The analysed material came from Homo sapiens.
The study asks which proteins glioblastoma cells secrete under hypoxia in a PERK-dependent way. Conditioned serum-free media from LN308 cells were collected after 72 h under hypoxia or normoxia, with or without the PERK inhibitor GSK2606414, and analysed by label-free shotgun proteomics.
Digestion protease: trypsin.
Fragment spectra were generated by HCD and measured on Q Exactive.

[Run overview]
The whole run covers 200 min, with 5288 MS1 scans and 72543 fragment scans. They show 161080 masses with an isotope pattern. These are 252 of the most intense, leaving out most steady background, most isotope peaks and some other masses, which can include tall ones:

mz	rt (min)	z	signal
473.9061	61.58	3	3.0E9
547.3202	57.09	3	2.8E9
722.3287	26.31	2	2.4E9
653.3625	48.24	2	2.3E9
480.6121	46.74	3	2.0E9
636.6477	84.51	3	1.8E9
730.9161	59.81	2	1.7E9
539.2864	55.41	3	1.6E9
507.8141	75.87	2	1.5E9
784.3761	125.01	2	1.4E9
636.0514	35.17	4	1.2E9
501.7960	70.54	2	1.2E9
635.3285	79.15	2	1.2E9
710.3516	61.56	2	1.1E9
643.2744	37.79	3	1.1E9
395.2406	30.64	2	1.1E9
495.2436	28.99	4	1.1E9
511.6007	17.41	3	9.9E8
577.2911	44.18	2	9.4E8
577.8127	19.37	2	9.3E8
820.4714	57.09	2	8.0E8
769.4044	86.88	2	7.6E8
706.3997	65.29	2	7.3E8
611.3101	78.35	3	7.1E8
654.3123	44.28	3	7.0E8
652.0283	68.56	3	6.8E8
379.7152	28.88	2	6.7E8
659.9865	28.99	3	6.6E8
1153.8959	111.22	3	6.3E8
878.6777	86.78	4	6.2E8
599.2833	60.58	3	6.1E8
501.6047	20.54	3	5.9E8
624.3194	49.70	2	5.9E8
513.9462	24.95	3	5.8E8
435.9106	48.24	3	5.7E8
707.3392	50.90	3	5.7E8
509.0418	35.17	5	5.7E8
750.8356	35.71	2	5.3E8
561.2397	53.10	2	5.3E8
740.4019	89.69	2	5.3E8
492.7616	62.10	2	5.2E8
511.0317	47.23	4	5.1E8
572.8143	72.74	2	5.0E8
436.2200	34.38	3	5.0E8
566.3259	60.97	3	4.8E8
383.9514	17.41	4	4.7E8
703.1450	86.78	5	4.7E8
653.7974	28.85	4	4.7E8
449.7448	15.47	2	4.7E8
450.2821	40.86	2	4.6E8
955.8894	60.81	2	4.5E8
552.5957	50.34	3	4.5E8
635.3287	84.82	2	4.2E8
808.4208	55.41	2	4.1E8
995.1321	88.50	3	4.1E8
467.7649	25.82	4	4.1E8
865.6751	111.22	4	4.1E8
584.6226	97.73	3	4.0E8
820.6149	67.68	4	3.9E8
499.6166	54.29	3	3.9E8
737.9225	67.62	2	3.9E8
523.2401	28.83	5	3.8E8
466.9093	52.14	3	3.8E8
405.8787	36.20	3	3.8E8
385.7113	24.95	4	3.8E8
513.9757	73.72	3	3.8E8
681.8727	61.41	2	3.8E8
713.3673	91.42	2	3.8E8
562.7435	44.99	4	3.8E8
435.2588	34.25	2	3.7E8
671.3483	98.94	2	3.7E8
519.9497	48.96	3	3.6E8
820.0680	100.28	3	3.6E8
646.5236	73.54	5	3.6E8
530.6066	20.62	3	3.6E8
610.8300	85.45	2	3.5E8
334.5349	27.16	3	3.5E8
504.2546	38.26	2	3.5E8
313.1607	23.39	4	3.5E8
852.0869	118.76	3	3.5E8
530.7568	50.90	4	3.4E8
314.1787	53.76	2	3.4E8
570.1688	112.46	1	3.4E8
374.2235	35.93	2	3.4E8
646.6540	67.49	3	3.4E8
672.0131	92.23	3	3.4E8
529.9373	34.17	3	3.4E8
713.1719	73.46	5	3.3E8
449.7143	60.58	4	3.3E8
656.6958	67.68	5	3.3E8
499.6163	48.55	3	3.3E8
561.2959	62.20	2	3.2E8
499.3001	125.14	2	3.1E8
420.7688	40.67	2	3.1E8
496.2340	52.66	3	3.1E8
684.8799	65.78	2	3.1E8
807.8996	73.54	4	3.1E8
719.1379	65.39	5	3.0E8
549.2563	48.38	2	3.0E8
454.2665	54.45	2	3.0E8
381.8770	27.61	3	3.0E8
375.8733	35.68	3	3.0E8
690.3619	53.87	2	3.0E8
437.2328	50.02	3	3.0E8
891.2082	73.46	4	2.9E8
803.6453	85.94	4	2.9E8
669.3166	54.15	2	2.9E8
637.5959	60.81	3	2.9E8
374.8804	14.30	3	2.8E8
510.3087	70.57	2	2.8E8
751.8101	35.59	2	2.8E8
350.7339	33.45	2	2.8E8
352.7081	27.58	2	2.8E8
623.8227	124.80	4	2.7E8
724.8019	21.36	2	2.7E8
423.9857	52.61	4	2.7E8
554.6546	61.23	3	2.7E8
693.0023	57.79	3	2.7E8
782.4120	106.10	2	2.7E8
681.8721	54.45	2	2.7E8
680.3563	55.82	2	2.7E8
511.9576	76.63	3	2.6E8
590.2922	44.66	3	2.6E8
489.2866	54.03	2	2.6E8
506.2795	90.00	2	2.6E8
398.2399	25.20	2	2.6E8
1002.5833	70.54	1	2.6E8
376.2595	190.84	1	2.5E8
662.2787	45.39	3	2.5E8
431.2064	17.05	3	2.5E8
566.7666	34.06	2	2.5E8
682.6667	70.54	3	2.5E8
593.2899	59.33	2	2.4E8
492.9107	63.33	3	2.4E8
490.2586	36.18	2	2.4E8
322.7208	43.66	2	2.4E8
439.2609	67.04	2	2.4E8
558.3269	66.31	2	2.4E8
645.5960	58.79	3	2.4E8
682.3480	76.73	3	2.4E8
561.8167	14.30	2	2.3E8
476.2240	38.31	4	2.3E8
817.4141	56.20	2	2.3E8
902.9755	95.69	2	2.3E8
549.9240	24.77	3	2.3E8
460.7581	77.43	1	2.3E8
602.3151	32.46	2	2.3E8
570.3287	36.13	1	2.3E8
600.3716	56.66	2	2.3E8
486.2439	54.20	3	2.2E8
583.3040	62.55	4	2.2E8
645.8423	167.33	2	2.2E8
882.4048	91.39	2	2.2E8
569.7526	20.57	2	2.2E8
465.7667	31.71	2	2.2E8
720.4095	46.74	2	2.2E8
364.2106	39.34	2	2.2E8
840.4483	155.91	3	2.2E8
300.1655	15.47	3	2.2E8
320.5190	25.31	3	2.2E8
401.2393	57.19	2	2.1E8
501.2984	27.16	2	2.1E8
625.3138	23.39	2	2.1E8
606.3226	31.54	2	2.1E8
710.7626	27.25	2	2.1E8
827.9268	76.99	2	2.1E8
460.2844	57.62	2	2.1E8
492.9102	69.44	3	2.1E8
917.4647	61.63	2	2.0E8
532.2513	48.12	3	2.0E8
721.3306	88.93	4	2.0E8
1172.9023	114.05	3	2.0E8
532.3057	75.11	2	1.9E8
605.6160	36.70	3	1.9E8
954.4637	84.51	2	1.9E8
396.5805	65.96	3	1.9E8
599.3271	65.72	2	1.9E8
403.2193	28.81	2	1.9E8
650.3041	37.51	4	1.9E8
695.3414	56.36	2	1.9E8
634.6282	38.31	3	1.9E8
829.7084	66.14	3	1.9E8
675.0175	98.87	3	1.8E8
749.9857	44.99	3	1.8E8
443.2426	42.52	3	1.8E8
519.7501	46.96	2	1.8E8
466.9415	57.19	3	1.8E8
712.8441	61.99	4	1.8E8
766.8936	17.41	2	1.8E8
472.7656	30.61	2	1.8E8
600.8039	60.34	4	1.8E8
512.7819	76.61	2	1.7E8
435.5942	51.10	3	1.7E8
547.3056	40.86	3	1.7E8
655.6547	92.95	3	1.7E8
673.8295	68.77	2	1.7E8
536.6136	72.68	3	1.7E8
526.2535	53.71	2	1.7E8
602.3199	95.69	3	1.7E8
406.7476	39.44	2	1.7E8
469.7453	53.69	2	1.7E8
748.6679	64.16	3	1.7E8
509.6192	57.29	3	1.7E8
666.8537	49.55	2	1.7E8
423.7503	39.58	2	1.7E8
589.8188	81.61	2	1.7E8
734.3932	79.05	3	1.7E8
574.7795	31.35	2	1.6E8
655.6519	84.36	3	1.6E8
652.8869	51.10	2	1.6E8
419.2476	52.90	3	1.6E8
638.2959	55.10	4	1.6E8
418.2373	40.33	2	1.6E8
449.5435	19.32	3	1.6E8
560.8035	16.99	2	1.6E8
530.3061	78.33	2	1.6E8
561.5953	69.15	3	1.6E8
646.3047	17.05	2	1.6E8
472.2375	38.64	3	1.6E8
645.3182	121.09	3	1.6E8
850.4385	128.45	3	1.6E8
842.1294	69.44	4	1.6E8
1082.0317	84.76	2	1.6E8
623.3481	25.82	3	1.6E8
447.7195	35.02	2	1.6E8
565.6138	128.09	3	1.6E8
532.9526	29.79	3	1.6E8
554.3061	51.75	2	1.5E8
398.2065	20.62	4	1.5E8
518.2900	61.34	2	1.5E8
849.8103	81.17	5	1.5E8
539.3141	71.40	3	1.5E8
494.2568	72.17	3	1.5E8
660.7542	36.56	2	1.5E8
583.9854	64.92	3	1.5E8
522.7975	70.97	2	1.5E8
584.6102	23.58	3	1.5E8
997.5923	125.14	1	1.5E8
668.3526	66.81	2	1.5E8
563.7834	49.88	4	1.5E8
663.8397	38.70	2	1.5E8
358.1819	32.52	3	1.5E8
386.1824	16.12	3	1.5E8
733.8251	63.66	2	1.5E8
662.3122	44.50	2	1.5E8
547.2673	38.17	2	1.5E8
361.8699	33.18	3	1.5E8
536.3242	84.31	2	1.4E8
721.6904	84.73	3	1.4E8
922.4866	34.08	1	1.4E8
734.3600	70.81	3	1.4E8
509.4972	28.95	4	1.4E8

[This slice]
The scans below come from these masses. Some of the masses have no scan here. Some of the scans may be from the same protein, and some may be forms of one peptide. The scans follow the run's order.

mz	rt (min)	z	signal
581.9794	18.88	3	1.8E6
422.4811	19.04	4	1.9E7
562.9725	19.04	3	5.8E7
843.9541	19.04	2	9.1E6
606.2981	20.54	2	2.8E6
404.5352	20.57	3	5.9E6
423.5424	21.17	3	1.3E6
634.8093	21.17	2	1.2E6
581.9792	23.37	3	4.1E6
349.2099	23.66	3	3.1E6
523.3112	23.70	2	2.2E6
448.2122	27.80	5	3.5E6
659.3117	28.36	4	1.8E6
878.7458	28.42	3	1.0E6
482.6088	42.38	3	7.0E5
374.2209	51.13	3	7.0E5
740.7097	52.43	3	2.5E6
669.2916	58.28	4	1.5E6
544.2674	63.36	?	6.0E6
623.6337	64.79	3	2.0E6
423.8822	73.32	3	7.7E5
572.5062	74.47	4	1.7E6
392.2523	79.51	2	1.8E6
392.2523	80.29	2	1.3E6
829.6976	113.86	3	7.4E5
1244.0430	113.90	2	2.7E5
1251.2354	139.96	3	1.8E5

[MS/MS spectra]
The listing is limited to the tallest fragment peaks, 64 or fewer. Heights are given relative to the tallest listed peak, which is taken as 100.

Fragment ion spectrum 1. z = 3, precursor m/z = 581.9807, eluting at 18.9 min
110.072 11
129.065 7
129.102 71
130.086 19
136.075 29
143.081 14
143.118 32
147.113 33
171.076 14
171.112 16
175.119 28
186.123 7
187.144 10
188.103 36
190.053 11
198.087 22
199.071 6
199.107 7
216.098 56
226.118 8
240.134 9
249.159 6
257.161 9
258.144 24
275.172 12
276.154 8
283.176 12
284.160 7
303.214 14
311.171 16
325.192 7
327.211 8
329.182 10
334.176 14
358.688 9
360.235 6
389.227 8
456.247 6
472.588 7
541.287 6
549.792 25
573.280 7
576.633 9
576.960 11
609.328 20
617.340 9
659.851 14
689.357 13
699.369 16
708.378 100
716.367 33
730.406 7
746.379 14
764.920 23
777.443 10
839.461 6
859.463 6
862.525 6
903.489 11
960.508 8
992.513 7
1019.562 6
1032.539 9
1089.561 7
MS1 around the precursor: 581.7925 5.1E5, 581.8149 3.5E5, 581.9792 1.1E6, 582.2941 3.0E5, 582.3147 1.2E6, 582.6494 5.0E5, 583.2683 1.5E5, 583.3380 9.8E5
Candidate: NTLPTKETIEQEK(+57.02)R
Probability correct: 50%
Alternative assignments: NTLPTKETIEQE(+57.02)KR, probability 25%
Positional isomers that this scan does not fully resolve.
Peak annotations, assuming the first:
mz,ion
708.378,y11(2+)
216.098,b2
188.103,a2
175.119,y1
764.920,y12(2+)
198.087,b2-18
609.328,y9(2+)
699.369,y11-18(2+)
311.171,b3-18
746.379,y5
659.851,y10(2+)
329.182,b3
617.340,y4
960.508,y7
1089.561,y8
472.588,y11(3+)
360.235,y2
456.247,int PTKE
199.071,b2-17
859.463,y6

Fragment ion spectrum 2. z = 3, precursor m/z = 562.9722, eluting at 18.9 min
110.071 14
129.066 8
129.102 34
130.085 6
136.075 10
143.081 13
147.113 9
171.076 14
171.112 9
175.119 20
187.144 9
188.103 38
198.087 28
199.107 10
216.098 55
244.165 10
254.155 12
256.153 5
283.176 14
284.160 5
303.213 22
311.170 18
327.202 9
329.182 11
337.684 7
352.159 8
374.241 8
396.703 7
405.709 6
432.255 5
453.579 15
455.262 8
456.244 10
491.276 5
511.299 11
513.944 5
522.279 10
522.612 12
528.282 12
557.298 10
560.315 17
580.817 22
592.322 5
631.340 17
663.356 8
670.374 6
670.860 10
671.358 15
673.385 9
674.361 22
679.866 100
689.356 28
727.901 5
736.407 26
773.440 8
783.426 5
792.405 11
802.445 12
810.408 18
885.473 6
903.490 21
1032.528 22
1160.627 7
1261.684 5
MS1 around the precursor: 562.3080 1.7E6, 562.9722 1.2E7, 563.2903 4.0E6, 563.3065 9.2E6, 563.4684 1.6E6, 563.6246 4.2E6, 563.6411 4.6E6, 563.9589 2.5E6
Candidate: NTLPTKETIEQEKR
Probability correct: 99%
Peak annotations:
mz,ion
679.866,y11(2+)
216.098,b2
188.103,a2
198.087,b2-18
689.356,y5
736.407,y12(2+)
1032.528,y8
303.213,y2
580.817,y9(2+)
903.490,y7
175.119,y1
311.170,b3-18
631.340,y10(2+)
560.315,y4
453.579,y11(3+)
671.358,y11-18(2+) isotope
802.445,y6
329.182,b3
670.860,y11-18(2+)
557.298,precursor-17(3+)
199.107,int PT
456.244,int PTKE
171.112,int PT-28
327.202,int PTK
1160.627,y9
670.374,int PTKETI
885.473,b8
432.255,y3
1261.684,y10
491.276,y12(3+)
727.901,y12-17(2+)

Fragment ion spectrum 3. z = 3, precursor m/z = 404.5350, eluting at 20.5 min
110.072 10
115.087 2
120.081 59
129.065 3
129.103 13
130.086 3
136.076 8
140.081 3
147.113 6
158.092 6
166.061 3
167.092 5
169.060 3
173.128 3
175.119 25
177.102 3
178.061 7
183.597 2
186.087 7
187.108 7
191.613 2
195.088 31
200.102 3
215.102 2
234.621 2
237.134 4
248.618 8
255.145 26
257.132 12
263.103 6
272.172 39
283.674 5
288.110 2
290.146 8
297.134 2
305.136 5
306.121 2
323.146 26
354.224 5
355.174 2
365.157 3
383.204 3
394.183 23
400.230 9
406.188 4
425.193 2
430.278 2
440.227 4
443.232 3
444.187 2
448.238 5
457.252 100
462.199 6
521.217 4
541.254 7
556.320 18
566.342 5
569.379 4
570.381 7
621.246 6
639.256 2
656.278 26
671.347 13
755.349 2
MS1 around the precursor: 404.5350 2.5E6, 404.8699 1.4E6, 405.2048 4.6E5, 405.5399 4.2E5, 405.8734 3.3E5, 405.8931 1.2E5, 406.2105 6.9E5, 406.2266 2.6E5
Candidate: GHQAFDVGQPR
Probability correct: 99%
Peak annotations:
mz,ion
457.252,y4
120.081,imm F
272.172,y2
195.088,b2
656.278,b6
255.145,y2-17
323.146,b3
175.119,y1
394.183,b4
556.320,y5
671.347,y6
110.072,imm H
400.230,y3
187.108,int DV-28
541.254,b5
186.087,int GQ
158.092,y1-17
263.103,int FD
462.199,b9-17(2+)
305.136,b3-18
167.092,a2
440.227,y4-17
200.102,int QA
383.204,y3-17
639.256,b6-17
306.121,b3-17
215.102,int DV
755.349,b7

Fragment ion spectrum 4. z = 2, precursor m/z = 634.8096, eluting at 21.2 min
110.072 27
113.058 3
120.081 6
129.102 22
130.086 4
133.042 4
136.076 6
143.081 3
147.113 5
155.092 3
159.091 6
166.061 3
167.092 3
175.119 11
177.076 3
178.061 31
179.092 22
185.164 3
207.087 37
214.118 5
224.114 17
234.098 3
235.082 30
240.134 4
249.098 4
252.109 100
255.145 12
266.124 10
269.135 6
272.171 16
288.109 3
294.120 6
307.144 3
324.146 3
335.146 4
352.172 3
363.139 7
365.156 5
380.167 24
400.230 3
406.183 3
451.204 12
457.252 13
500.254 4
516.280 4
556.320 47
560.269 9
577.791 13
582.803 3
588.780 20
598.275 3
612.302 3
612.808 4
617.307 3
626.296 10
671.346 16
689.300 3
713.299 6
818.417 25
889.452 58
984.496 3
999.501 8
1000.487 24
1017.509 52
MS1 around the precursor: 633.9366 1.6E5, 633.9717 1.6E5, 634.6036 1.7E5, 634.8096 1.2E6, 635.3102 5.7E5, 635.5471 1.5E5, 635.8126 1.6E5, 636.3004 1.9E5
Relative to scan 3, the neutral mass is about 57.02 Da heavier. Shared peaks include that scan's y1, y2, y3, y4, y5 and y6. Shifted by that mass: that scan's b2 to 252.109, b3 to 380.167, b4 to 451.204, b5 to 598.275, b6 to 713.299.
Candidate: (+57.02)-GHQAFDVGQPR
Probability correct: 70%
Alternative assignments: GH(+57.02)QAFDVGQPR, probability 15%
Positional isomers that this scan does not fully resolve.
Peak annotations, assuming the first:
mz,ion
252.109,b2
889.452,y8
1017.509,y9
556.320,y5
110.072,imm H
818.417,y7
1000.487,y9-17
380.167,b3
224.114,a2
671.346,y6
272.171,y2
457.252,y4
577.791,y10(2+)
451.204,b4
255.145,y2-17
175.119,y1
266.124,int HQ
626.296,precursor-17(2+)
999.501,y9-18
363.139,b3-17
713.299,b6
120.081,imm F
500.254,y9-18(2+)
352.172,a3
598.275,b5
234.098,b2-18
400.230,y3

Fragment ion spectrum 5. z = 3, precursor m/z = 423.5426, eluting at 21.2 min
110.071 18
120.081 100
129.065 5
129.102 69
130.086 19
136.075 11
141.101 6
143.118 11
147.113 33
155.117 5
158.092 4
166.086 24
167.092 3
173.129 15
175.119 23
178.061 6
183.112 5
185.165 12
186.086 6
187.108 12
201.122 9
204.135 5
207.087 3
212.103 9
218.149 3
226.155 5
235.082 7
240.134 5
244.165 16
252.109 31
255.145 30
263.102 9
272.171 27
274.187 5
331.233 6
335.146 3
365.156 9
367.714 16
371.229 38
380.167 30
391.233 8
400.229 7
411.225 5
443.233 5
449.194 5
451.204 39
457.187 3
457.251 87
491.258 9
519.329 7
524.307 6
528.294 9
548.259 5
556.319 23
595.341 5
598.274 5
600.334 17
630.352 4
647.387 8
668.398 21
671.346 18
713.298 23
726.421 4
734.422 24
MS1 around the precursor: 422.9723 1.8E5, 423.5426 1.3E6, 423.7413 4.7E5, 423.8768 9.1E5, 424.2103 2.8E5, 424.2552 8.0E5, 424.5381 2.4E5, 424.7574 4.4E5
Against scan 3, this peptide measures about 57.02 Da heavier. Recurring here: that scan's y1, y2, y3, y4, y5 and y6. Moved by the same mass: scan 3's b2 to 252.109, b3 to 380.167, b4 to 451.204, b5 to 598.274, b6 to 713.298.
Candidate: (+57.02)-GHQAFDVGQPR
Probability correct: 55%
Alternative assignments: GH(+57.02)QAFDVGQPR, probability 15%
Positional isomers that this scan does not fully resolve.
Peak annotations, assuming the first:
mz,ion
120.081,imm F
457.251,y4
451.204,b4
252.109,b2
380.167,b3
255.145,y2-17
272.171,y2
556.319,y5
713.298,b6
175.119,y1
110.071,imm H
671.346,y6
263.102,int FD
400.229,y3
186.086,int GQ
598.274,b5
158.092,y1-17

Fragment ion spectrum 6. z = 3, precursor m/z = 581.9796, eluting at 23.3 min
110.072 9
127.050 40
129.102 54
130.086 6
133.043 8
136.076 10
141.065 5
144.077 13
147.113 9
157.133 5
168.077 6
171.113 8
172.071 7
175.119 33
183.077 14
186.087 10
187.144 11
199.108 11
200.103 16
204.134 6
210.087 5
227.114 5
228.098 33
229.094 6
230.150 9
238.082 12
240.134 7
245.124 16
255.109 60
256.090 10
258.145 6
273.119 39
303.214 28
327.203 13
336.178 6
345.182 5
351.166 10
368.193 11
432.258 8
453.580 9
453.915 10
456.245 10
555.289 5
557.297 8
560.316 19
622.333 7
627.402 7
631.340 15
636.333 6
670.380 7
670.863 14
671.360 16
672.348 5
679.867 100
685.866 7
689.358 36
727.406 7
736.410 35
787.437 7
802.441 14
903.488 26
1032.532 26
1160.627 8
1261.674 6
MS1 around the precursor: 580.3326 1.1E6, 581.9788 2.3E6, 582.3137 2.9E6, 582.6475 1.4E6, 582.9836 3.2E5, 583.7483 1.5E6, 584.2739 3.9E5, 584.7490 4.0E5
Against scan 2, this peptide measures about 57.02 Da heavier. Shared peaks include that scan's y7, y8, y9, y10, y10(2+), y11(2+), y11(3+) and y12(2+). Moved by the same mass: scan 2's b2 to 273.119.
Candidate: (+57.02)-NTLPTKETIEQEKR
Probability correct: 90%
Peak annotations:
mz,ion
679.867,y11(2+)
255.109,b2-18
273.119,b2
689.358,y5
736.410,y12(2+)
175.119,y1
303.214,y2
903.488,y7
1032.532,y8
560.316,y4
245.124,a2
671.360,y11-18(2+) isotope
631.340,y10(2+)
802.441,y6
670.863,y11-18(2+)
327.203,int PTK
144.077,a1
368.193,b3-18
199.108,int PT
453.915,y11(3+) isotope
456.245,int PTKE
256.090,b2-17
453.580,y11(3+)
230.150,int TK
557.297,int PTKET
432.258,y3
171.113,int PT-28
1160.627,y9
172.071,b1
240.134,int KE-18
727.406,y12-18(2+)
670.380,int PTKETI
622.333,y10-18(2+)
336.178,y5-18(2+)
258.145,int KE
1261.674,y10
345.182,y5(2+)

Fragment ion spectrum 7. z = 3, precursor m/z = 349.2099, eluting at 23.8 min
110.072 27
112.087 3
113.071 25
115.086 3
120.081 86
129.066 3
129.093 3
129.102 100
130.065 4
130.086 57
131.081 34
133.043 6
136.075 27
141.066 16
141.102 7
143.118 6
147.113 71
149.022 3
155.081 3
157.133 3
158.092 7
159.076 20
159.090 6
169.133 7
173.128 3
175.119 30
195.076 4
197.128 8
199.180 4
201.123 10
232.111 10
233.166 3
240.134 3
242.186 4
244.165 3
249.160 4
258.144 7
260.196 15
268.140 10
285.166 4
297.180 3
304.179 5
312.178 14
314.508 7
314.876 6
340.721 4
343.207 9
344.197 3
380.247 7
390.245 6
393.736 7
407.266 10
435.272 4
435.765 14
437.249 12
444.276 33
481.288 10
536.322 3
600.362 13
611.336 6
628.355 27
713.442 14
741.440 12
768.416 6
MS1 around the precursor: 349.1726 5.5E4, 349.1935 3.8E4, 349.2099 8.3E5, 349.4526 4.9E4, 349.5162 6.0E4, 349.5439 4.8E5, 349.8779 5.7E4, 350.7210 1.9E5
Candidate: GTQRPVFLK
Probability correct: 99%
Peak annotations:
mz,ion
129.102,y1-18
120.081,imm F
147.113,y1
130.086,y1-17
131.081,a2
444.276,y7(2+)
159.076,b2
141.066,b2-18
260.196,y2
435.765,y7-17(2+)
481.288,int QRPV
407.266,y3
343.207,precursor-18(3+)
197.128,int PV
380.247,y6(2+)
169.133,int PV-28
768.416,b7-18
242.186,y2-18
285.166,int QR
344.197,int PVF
112.087,imm R-17

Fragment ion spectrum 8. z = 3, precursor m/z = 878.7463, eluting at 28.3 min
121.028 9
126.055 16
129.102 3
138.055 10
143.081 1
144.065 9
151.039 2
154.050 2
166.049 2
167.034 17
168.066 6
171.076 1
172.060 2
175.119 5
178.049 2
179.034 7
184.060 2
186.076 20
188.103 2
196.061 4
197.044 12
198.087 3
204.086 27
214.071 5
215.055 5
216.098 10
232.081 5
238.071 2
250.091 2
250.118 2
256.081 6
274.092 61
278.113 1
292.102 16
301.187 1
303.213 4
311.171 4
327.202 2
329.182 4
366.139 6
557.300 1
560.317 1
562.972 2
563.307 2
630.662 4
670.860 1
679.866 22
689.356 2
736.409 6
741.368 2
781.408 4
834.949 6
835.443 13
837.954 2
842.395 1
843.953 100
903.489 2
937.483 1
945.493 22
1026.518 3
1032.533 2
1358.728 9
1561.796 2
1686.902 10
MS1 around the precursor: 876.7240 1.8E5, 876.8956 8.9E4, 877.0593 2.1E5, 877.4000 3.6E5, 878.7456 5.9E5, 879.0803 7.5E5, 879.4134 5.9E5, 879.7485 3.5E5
Candidate: NTLPTKETIEQEKR, carrying O-linked sugar of composition HexNAc1Hex1NeuAc2 (+947.323 Da) at an undetermined site
Probability correct: 90%
Peak annotations:
mz,ion
843.953,Y0(2+)
274.092,ox NeuAc-H2O
204.086,ox HexNAc
945.493,Y1(2+)
679.866,y11(2+)
186.076,ox HexNAc-H2O
292.102,ox NeuAc
1686.902,Y0
138.055,ox HexNAc fragment
216.098,b2
1358.728,y11
144.065,ox HexNAc fragment
736.409,y12(2+)
366.139,ox HexHexNAc
168.066,ox HexNAc-2H2O
175.119,y1
630.662,Y1(3+)
303.213,y2
311.171,b3-18
329.182,b3
198.087,b2-18
1032.533,y8
563.307,Y0(3+) isotope
188.103,a2
903.489,y7
562.972,Y0(3+)
689.356,y5
327.202,int PTK
670.860,y11-18(2+)
301.187,a3
560.317,y4

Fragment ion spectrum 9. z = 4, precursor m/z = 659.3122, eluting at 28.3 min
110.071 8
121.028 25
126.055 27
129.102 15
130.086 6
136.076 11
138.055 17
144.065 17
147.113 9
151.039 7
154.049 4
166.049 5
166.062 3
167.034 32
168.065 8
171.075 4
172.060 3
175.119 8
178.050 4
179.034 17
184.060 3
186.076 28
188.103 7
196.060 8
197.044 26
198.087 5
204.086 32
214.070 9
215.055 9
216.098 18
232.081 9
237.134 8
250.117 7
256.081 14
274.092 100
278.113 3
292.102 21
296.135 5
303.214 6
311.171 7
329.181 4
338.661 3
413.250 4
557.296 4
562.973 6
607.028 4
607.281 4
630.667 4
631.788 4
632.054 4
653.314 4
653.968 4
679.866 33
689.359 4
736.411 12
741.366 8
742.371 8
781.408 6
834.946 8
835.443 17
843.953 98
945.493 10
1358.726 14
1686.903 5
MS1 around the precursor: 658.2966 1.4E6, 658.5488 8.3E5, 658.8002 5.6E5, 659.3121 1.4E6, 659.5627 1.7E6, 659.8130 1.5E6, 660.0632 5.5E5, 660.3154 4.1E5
Candidate: no peptide assigned

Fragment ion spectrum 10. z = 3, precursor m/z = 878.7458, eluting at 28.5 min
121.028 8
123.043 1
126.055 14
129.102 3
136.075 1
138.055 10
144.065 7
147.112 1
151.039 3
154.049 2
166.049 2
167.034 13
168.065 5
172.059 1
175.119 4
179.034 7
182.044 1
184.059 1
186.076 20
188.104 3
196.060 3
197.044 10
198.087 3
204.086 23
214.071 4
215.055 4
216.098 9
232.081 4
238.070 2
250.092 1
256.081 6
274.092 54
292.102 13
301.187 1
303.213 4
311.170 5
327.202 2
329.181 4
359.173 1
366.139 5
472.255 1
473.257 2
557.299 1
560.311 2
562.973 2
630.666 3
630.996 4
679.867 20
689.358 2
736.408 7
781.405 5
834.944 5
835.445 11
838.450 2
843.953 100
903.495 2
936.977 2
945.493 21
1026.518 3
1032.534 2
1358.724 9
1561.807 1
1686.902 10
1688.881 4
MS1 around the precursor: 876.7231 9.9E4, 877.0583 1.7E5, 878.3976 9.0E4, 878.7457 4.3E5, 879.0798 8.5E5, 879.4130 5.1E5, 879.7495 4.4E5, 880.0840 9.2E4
Candidate: NTLPTKETIEQEKR and O-linked sugar of composition HexNAc1Hex1NeuAc2 (+947.323 Da), position not fixed by the fragments
Probability correct: 90%
Peak annotations:
mz,ion
843.953,Y0(2+)
274.092,ox NeuAc-H2O
204.086,ox HexNAc
945.493,Y1(2+)
679.867,y11(2+)
186.076,ox HexNAc-H2O
292.102,ox NeuAc
1686.902,Y0
138.055,ox HexNAc fragment
216.098,b2
1358.724,y11
144.065,ox HexNAc fragment
736.408,y12(2+)
168.065,ox HexNAc-2H2O
366.139,ox HexHexNAc
311.170,b3-18
329.181,b3
630.996,Y1(3+) isotope
175.119,y1
303.213,y2
630.666,Y1(3+)
188.104,a2
198.087,b2-18
1032.534,y8
903.495,y7
562.973,Y0(3+)
327.202,int PTK
560.311,y4
689.358,y5
301.187,a3

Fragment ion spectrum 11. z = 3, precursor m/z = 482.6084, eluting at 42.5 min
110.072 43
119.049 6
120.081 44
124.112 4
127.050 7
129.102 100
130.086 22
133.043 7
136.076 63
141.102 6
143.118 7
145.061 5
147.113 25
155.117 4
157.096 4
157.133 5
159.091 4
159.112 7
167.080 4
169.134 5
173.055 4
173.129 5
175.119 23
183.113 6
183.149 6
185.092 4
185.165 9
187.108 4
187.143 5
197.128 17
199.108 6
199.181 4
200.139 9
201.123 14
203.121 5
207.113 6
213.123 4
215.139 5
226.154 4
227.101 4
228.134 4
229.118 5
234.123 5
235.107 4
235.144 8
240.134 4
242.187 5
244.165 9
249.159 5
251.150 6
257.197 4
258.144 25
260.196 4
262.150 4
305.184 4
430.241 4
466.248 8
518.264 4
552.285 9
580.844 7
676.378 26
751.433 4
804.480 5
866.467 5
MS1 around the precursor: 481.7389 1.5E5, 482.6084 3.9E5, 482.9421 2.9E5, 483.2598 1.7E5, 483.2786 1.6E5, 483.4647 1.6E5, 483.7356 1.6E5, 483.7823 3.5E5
Candidate: (+57.02)-DLDLKKPIYQR
Probability correct: 45%
Alternative assignments: DLDLK(+57.02)KPIYQR, probability 10%; D(+57.02)LDLKKPIYQR, probability 5%
Positional isomers that this scan does not fully resolve.
Peak annotations, assuming the first:
mz,ion
136.076,imm Y
676.378,y5
258.144,a2
175.119,y1
580.844,y9(2+)
804.480,y6
145.061,a1
173.055,b1

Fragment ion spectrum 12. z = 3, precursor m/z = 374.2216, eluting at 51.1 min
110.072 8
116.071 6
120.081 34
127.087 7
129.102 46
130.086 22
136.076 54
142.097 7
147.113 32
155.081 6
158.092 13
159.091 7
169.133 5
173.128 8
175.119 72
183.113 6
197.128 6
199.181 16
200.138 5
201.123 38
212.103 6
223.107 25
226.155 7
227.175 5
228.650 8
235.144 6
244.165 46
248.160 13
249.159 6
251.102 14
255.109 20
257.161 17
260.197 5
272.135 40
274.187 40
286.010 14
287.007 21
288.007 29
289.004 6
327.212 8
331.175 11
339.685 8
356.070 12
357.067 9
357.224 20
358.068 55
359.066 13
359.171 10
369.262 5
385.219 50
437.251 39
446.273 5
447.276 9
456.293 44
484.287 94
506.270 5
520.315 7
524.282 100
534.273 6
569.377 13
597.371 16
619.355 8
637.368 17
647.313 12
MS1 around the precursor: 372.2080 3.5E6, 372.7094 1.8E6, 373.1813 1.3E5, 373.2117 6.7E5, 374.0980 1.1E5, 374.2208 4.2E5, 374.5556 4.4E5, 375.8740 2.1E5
Candidate: DRLVLSYVR
Probability correct: 99%
Peak annotations:
mz,ion
524.282,y4
484.287,b4
175.119,y1
136.076,imm Y
385.219,b3
456.293,a4
272.135,b2
274.187,y2
437.251,y3
201.123,int LS
223.107,int SY-28
255.109,b2-17
357.224,a3
257.161,y2-17
637.368,y5
597.371,b5
251.102,int SY
158.092,y1-17
569.377,a5
619.355,y5-18
173.128,int LS-28
183.113,int LS-18
506.270,y4-18
369.262,int RLV

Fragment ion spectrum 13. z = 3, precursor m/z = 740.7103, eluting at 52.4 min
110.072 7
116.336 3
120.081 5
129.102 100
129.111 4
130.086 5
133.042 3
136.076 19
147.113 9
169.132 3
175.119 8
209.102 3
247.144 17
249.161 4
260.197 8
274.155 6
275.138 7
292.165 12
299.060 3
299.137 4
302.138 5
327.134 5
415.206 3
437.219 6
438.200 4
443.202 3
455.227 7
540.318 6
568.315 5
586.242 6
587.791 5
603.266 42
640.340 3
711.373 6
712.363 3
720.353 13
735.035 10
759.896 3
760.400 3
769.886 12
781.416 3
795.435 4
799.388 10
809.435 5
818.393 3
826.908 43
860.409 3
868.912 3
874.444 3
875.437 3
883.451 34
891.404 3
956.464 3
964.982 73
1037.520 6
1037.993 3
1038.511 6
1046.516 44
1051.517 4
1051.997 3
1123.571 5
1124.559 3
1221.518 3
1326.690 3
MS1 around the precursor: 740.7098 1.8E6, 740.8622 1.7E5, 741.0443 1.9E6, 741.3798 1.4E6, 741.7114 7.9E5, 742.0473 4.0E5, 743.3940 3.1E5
Candidate: KYYINVC(+57.02)RPLNPVPGC(+57.02)NR
Probability correct: 99%
Peak annotations:
mz,ion
964.982,y16(2+)
1046.516,y17(2+)
826.908,y14(2+)
603.266,y5
883.451,y15(2+)
136.076,imm Y
720.353,y12(2+)
769.886,y13(2+)
292.165,b2
735.035,precursor-17(3+)
799.388,y7
175.119,y1
455.227,b3
275.138,b2-17
586.242,y5-17
540.318,a4
437.219,b3-18
711.373,b11(2+)
274.155,b2-18
1123.571,y10
809.435,b13(2+)
302.138,y5(2+)
327.134,int YY
568.315,b4
438.200,b3-17
299.137,int YY-28
818.393,y14-17(2+)
640.340,y11(2+)
956.464,y16-17(2+)
760.400,b12(2+) isotope
1037.993,y17-17(2+)
781.416,b6
133.042,imm C(cam)
759.896,b12(2+)

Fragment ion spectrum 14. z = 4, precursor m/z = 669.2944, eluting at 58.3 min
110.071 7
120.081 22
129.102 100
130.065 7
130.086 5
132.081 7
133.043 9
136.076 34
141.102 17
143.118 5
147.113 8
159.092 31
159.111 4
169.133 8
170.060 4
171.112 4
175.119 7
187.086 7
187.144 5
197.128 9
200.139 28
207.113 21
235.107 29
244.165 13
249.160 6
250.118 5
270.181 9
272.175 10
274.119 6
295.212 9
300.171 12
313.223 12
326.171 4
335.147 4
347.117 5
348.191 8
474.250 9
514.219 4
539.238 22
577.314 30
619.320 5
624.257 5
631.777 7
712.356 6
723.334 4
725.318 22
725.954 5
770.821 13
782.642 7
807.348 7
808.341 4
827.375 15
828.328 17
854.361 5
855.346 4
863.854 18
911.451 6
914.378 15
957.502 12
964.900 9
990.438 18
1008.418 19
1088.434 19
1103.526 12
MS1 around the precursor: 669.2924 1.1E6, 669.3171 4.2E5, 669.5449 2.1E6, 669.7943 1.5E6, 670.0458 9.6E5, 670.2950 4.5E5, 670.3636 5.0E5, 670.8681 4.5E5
Candidate: AKLWC(+57.02)STTADYDRDHEWGFC(+57.02)R
Probability correct: 99%
Peak annotations:
mz,ion
136.076,imm Y
159.092,imm W
200.139,b2
539.238,y4
120.081,imm F
725.318,y5
1008.418,y16(2+)
1088.434,y17(2+)
863.854,y13(2+)
828.328,y12(2+)
914.378,y14(2+)
770.821,y11(2+)
300.171,int LW
313.223,b3
272.175,int LW-28
133.043,imm C(cam)
964.900,y15(2+)
295.212,b3-18
110.071,imm H
175.119,y1
631.777,y9(2+)
854.361,y6
347.117,int WC(+57.02)
725.954,y17(3+)
514.219,y11(3+)
855.346,y13-17(2+)
335.147,y2

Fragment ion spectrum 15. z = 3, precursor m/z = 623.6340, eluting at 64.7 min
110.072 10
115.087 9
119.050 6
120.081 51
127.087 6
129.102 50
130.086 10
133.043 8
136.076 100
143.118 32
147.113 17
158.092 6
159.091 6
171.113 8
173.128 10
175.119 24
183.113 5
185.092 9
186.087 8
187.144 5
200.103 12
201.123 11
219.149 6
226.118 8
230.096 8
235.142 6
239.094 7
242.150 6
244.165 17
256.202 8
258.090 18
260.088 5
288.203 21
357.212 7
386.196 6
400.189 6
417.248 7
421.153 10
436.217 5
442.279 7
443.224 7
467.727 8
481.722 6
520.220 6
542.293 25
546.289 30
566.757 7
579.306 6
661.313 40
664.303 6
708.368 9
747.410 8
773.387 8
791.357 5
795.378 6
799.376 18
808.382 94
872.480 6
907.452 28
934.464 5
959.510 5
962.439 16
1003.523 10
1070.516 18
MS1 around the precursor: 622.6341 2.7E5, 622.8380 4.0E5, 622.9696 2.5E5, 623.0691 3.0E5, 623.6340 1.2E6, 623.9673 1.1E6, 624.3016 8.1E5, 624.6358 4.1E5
Candidate: ANKEVPC(+57.02)YVFDEELR
Probability correct: 99%
Peak annotations:
mz,ion
136.076,imm Y
808.382,y6
120.081,imm F
661.313,y5
546.289,y4
907.452,y7
542.293,b5
175.119,y1
288.203,y2
258.090,int PC(+57.02)
1070.516,y8
799.376,b7
962.439,b8
421.153,int PC(+57.02)Y
186.087,b2
230.096,int PC(+57.02)-28
133.043,imm C(cam)
417.248,y3
443.224,b4
357.212,int KEV
158.092,a2
520.220,int VPC(+57.02)Y
481.722,b8(2+)
400.189,b7(2+)
664.303,y10(2+)

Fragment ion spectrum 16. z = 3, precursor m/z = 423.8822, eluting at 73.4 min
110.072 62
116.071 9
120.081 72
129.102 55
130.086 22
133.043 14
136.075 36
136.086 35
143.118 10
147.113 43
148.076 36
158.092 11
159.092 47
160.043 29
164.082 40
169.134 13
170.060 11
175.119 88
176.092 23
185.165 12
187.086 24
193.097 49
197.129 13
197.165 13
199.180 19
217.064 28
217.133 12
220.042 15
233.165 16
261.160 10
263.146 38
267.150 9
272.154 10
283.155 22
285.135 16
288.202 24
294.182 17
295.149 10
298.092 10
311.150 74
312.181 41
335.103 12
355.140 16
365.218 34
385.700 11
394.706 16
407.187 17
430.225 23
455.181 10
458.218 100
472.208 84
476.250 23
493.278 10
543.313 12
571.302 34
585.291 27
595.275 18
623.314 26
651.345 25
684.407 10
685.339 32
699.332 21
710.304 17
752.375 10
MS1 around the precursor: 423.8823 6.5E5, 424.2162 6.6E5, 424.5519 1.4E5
Candidate: (+26.02)-HFFINIC(+57.02)HR
Probability correct: 85%
Peak annotations:
mz,ion
458.218,b3
175.119,y1
472.208,y3
311.150,b2
120.081,imm F
110.072,imm H
312.181,y2
164.082,b1
136.086,a1
571.302,b4
685.339,b5
585.291,y4
430.225,a3
283.155,a2
699.332,y5
233.165,int FI-28
133.043,imm C(cam)
158.092,y1-17
261.160,int FI
295.149,y2-17
455.181,y3-17

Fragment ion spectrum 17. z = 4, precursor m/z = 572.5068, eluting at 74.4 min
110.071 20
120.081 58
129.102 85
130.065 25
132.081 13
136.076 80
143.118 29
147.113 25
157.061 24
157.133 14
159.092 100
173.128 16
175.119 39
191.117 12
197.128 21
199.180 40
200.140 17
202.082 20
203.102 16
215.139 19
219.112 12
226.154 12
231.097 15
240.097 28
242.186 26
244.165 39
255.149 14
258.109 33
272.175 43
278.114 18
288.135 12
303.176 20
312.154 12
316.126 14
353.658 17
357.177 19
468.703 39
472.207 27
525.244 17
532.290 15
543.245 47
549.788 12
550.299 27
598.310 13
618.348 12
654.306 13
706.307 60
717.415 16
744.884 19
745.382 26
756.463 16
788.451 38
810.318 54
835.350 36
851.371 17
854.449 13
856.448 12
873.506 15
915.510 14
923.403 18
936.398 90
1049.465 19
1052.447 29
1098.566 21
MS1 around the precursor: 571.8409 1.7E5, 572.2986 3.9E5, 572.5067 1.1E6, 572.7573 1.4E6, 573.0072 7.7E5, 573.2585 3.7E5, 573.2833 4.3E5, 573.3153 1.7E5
Candidate: SNC(+57.02)RYEIEWITEYAC(+57.02)HR
Probability correct: 99%
Peak annotations:
mz,ion
159.092,imm W
936.398,y7
136.076,imm Y
706.307,y5
810.318,b6
543.245,y4
175.119,y1
468.703,y7(2+)
835.350,y6
1052.447,b8
472.207,y3
197.128,int IT-18
110.071,imm H
202.082,b2
215.139,int IT
923.403,b7
353.658,y5(2+)
525.244,y8(2+)
203.102,int TE-28
231.097,int TE
316.126,int EW
288.135,int EW-28

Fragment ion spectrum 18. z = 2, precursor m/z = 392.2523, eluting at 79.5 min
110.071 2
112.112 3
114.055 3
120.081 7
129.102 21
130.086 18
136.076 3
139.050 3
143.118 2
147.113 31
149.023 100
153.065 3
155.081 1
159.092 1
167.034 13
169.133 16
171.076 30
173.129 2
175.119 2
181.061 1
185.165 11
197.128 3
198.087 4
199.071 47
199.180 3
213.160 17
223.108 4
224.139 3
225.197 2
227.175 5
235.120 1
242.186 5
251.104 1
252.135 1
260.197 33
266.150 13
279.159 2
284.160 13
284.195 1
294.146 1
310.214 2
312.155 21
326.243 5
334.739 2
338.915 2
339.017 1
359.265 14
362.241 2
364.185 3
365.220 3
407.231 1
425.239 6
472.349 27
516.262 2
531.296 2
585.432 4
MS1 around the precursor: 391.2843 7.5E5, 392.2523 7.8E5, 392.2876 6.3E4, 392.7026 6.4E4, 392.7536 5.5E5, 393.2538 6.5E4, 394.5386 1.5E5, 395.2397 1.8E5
Candidate: (+26.02)-DGIIVLK
Probability correct: 80%
Peak annotations:
mz,ion
199.071,b2
260.197,y2
147.113,y1
171.076,a2
472.349,y4
312.155,b3
129.102,y1-18
130.086,y1-17
213.160,int IV
359.265,y3
284.160,a3
185.165,int IV-28
425.239,b4
242.186,y2-18
326.243,int IIV
227.175,int II
585.432,y5
114.055,a1
199.180,int II-28
294.146,b3-18
181.061,b2-18
284.195,int GII
407.231,b4-18

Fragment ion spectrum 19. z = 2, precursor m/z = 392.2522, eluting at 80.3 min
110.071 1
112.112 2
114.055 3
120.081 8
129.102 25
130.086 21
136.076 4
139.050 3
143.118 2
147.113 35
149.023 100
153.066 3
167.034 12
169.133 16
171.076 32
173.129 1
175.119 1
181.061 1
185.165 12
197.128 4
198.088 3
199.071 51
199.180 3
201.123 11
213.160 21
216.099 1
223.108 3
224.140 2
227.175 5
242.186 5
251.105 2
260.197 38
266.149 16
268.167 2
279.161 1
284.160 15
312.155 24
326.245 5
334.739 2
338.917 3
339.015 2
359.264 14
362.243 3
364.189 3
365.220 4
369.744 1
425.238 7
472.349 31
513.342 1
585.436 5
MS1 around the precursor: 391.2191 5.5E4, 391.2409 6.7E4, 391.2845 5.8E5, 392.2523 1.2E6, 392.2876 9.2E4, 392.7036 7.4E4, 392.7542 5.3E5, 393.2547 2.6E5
Candidate: (+26.02)-DGIIVLK
Probability correct: 85%
Peak annotations:
mz,ion
199.071,b2
260.197,y2
147.113,y1
171.076,a2
472.349,y4
129.102,y1-18
312.155,b3
213.160,int IV
130.086,y1-17
284.160,a3
359.264,y3
185.165,int IV-28
425.238,b4
326.245,int IIV
585.436,y5
242.186,y2-18
227.175,int II
114.055,a1
199.180,int II-28
181.061,b2-18

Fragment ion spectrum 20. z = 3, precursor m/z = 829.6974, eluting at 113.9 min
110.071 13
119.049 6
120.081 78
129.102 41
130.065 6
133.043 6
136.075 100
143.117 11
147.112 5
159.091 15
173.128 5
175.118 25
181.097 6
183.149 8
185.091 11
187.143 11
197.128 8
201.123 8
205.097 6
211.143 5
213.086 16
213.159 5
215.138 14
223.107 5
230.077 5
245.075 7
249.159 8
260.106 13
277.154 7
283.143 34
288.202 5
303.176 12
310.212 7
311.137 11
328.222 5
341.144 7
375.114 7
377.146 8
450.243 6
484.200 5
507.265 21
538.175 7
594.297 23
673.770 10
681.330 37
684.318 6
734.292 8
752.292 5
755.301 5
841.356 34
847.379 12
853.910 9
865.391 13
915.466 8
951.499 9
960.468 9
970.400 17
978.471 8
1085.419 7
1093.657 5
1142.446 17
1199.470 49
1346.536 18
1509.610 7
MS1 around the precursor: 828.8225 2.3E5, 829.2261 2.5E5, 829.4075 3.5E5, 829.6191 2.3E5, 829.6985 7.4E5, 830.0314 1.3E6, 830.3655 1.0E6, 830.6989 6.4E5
Candidate: YSDGDLTLIYFGGDEC(+57.02)SSGFQR
Probability correct: 99%
Peak annotations:
mz,ion
136.075,imm Y
120.081,imm F
1199.470,y11
681.330,y6
283.143,int YF-28
841.356,y7
175.118,y1
594.297,y5
507.265,y4
1346.536,y12
970.400,y8
1142.446,y10
215.138,int LT
865.391,b8
303.176,y2
847.379,b8-18
311.137,int YF
187.143,int LT-28
673.770,y12(2+)
960.468,b9-18
734.292,b7-18
249.159,int IY-28
377.146,int FGGD
978.471,b9
197.128,int LT-18
1085.419,y9
1509.610,y13
245.075,int DE
538.175,b5
310.212,int LTL-18
375.114,int SDGD
277.154,int IY
205.097,int FG
450.243,y3
133.043,imm C(cam)
223.107,a2
230.077,int GGD
755.301,y13(2+)
328.222,int LTL

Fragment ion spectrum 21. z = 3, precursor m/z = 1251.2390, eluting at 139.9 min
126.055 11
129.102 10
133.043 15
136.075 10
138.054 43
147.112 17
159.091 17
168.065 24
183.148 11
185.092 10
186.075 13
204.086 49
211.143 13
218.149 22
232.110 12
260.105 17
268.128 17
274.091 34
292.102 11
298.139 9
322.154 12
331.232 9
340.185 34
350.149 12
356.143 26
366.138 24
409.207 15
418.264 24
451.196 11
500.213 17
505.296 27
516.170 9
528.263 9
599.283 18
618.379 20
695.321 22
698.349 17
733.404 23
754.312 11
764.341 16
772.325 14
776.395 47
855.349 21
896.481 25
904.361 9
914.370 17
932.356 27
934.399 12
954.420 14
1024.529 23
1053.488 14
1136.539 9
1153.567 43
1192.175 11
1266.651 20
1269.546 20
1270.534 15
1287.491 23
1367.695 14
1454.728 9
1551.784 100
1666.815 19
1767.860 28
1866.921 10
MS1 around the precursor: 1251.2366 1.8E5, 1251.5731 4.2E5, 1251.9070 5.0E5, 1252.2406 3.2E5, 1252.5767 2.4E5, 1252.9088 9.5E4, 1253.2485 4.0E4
Candidate: WYTSYAC(+57.02)PEEPLEC(+57.02)VVTDPSTLEQYDLSSLAK
Probability correct: 99%
Peak annotations:
mz,ion
1551.784,y14
776.395,y14(2+)
1153.567,y10
340.185,int EPL
1767.860,y16
932.356,b7
505.296,y5
356.143,int PEE
418.264,y4
1024.529,y9
1287.491,b10
733.404,y7
695.321,int PEEPLE
218.149,y2
618.379,y6
1266.651,y11
1666.815,y15
599.283,int PLEC(+57.02)V
159.091,imm W
260.105,int C(+57.02)V
500.213,int PLEC(+57.02)
698.349,int PLEC(+57.02)VV
147.112,y1
133.043,imm C(cam)
1367.695,y12
772.325,b6
211.143,int PL
322.154,a2
350.149,b2
232.110,int C(+57.02)V-28
451.196,b3
183.148,int PL-28
754.312,b6-18
136.075,imm Y
185.092,int PS
1866.921,y17
129.102,y1-18
516.170,int C(+57.02)PEE
1136.539,y10-17
528.263,int PSTLE
904.361,a7
331.232,y3
1454.728,y13

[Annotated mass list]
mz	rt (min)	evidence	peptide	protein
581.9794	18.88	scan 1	NTLPTKETIEQEK(+57.02)R (only a guess)	TMSB10, if the peptide is right
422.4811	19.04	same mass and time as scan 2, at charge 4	NTLPTKETIEQEKR	TMSB10
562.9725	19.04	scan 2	NTLPTKETIEQEKR	TMSB10
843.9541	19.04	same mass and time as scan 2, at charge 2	NTLPTKETIEQEKR	TMSB10
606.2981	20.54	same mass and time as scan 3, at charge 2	GHQAFDVGQPR	IGF2R
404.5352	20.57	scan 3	GHQAFDVGQPR	IGF2R
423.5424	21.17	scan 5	(+57.02)-GHQAFDVGQPR (uncertain)	IGF2R, if the peptide is right
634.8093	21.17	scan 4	(+57.02)-GHQAFDVGQPR (site uncertain)	IGF2R
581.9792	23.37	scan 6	(+57.02)-NTLPTKETIEQEKR	TMSB10
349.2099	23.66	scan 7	GTQRPVFLK	IGF2R
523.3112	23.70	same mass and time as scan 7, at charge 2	GTQRPVFLK	IGF2R
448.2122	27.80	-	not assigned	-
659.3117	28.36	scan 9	not assigned	-
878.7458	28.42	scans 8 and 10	NTLPTKETIEQEKR with O-linked sugar of composition HexNAc1Hex1NeuAc2 (+947.323 Da); the site is not settled	TMSB10
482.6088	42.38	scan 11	(+57.02)-DLDLKKPIYQR (only a guess)	MAT2A, if the peptide is right
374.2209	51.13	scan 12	DRLVLSYVR	IGF2R
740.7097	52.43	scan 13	KYYINVC(+57.02)RPLNPVPGC(+57.02)NR	IGF2R
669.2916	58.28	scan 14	AKLWC(+57.02)STTADYDRDHEWGFC(+57.02)R	IGF2R
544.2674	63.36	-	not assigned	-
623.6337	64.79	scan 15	ANKEVPC(+57.02)YVFDEELR	IGF2R
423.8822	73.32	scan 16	(+26.02)-HFFINIC(+57.02)HR	IGF2R
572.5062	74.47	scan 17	SNC(+57.02)RYEIEWITEYAC(+57.02)HR	IGF2R
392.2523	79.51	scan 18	(+26.02)-DGIIVLK (uncertain)	IGF2R, if the peptide is right
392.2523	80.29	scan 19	(+26.02)-DGIIVLK	IGF2R
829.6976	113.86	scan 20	YSDGDLTLIYFGGDEC(+57.02)SSGFQR	IGF2R
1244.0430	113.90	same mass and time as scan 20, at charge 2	YSDGDLTLIYFGGDEC(+57.02)SSGFQR	IGF2R
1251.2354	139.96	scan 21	WYTSYAC(+57.02)PEEPLEC(+57.02)VVTDPSTLEQYDLSSLAK	IGF2R

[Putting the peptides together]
- Scans 3, 4, 7, 12, 13, 14, 15, 16, 17, 19, 20 and 21: 11 peptides of Cation-independent mannose-6-phosphate receptor (IGF2R, P11717). These scans cover residues 168-182, 239-249, 258-266, 304-320, 405-426, 513-521, 754-785, 808-825, 1336-1344, 1448-1454 and 1923-1943 of its 2491 residues. Scans 5 and 18 may belong here too.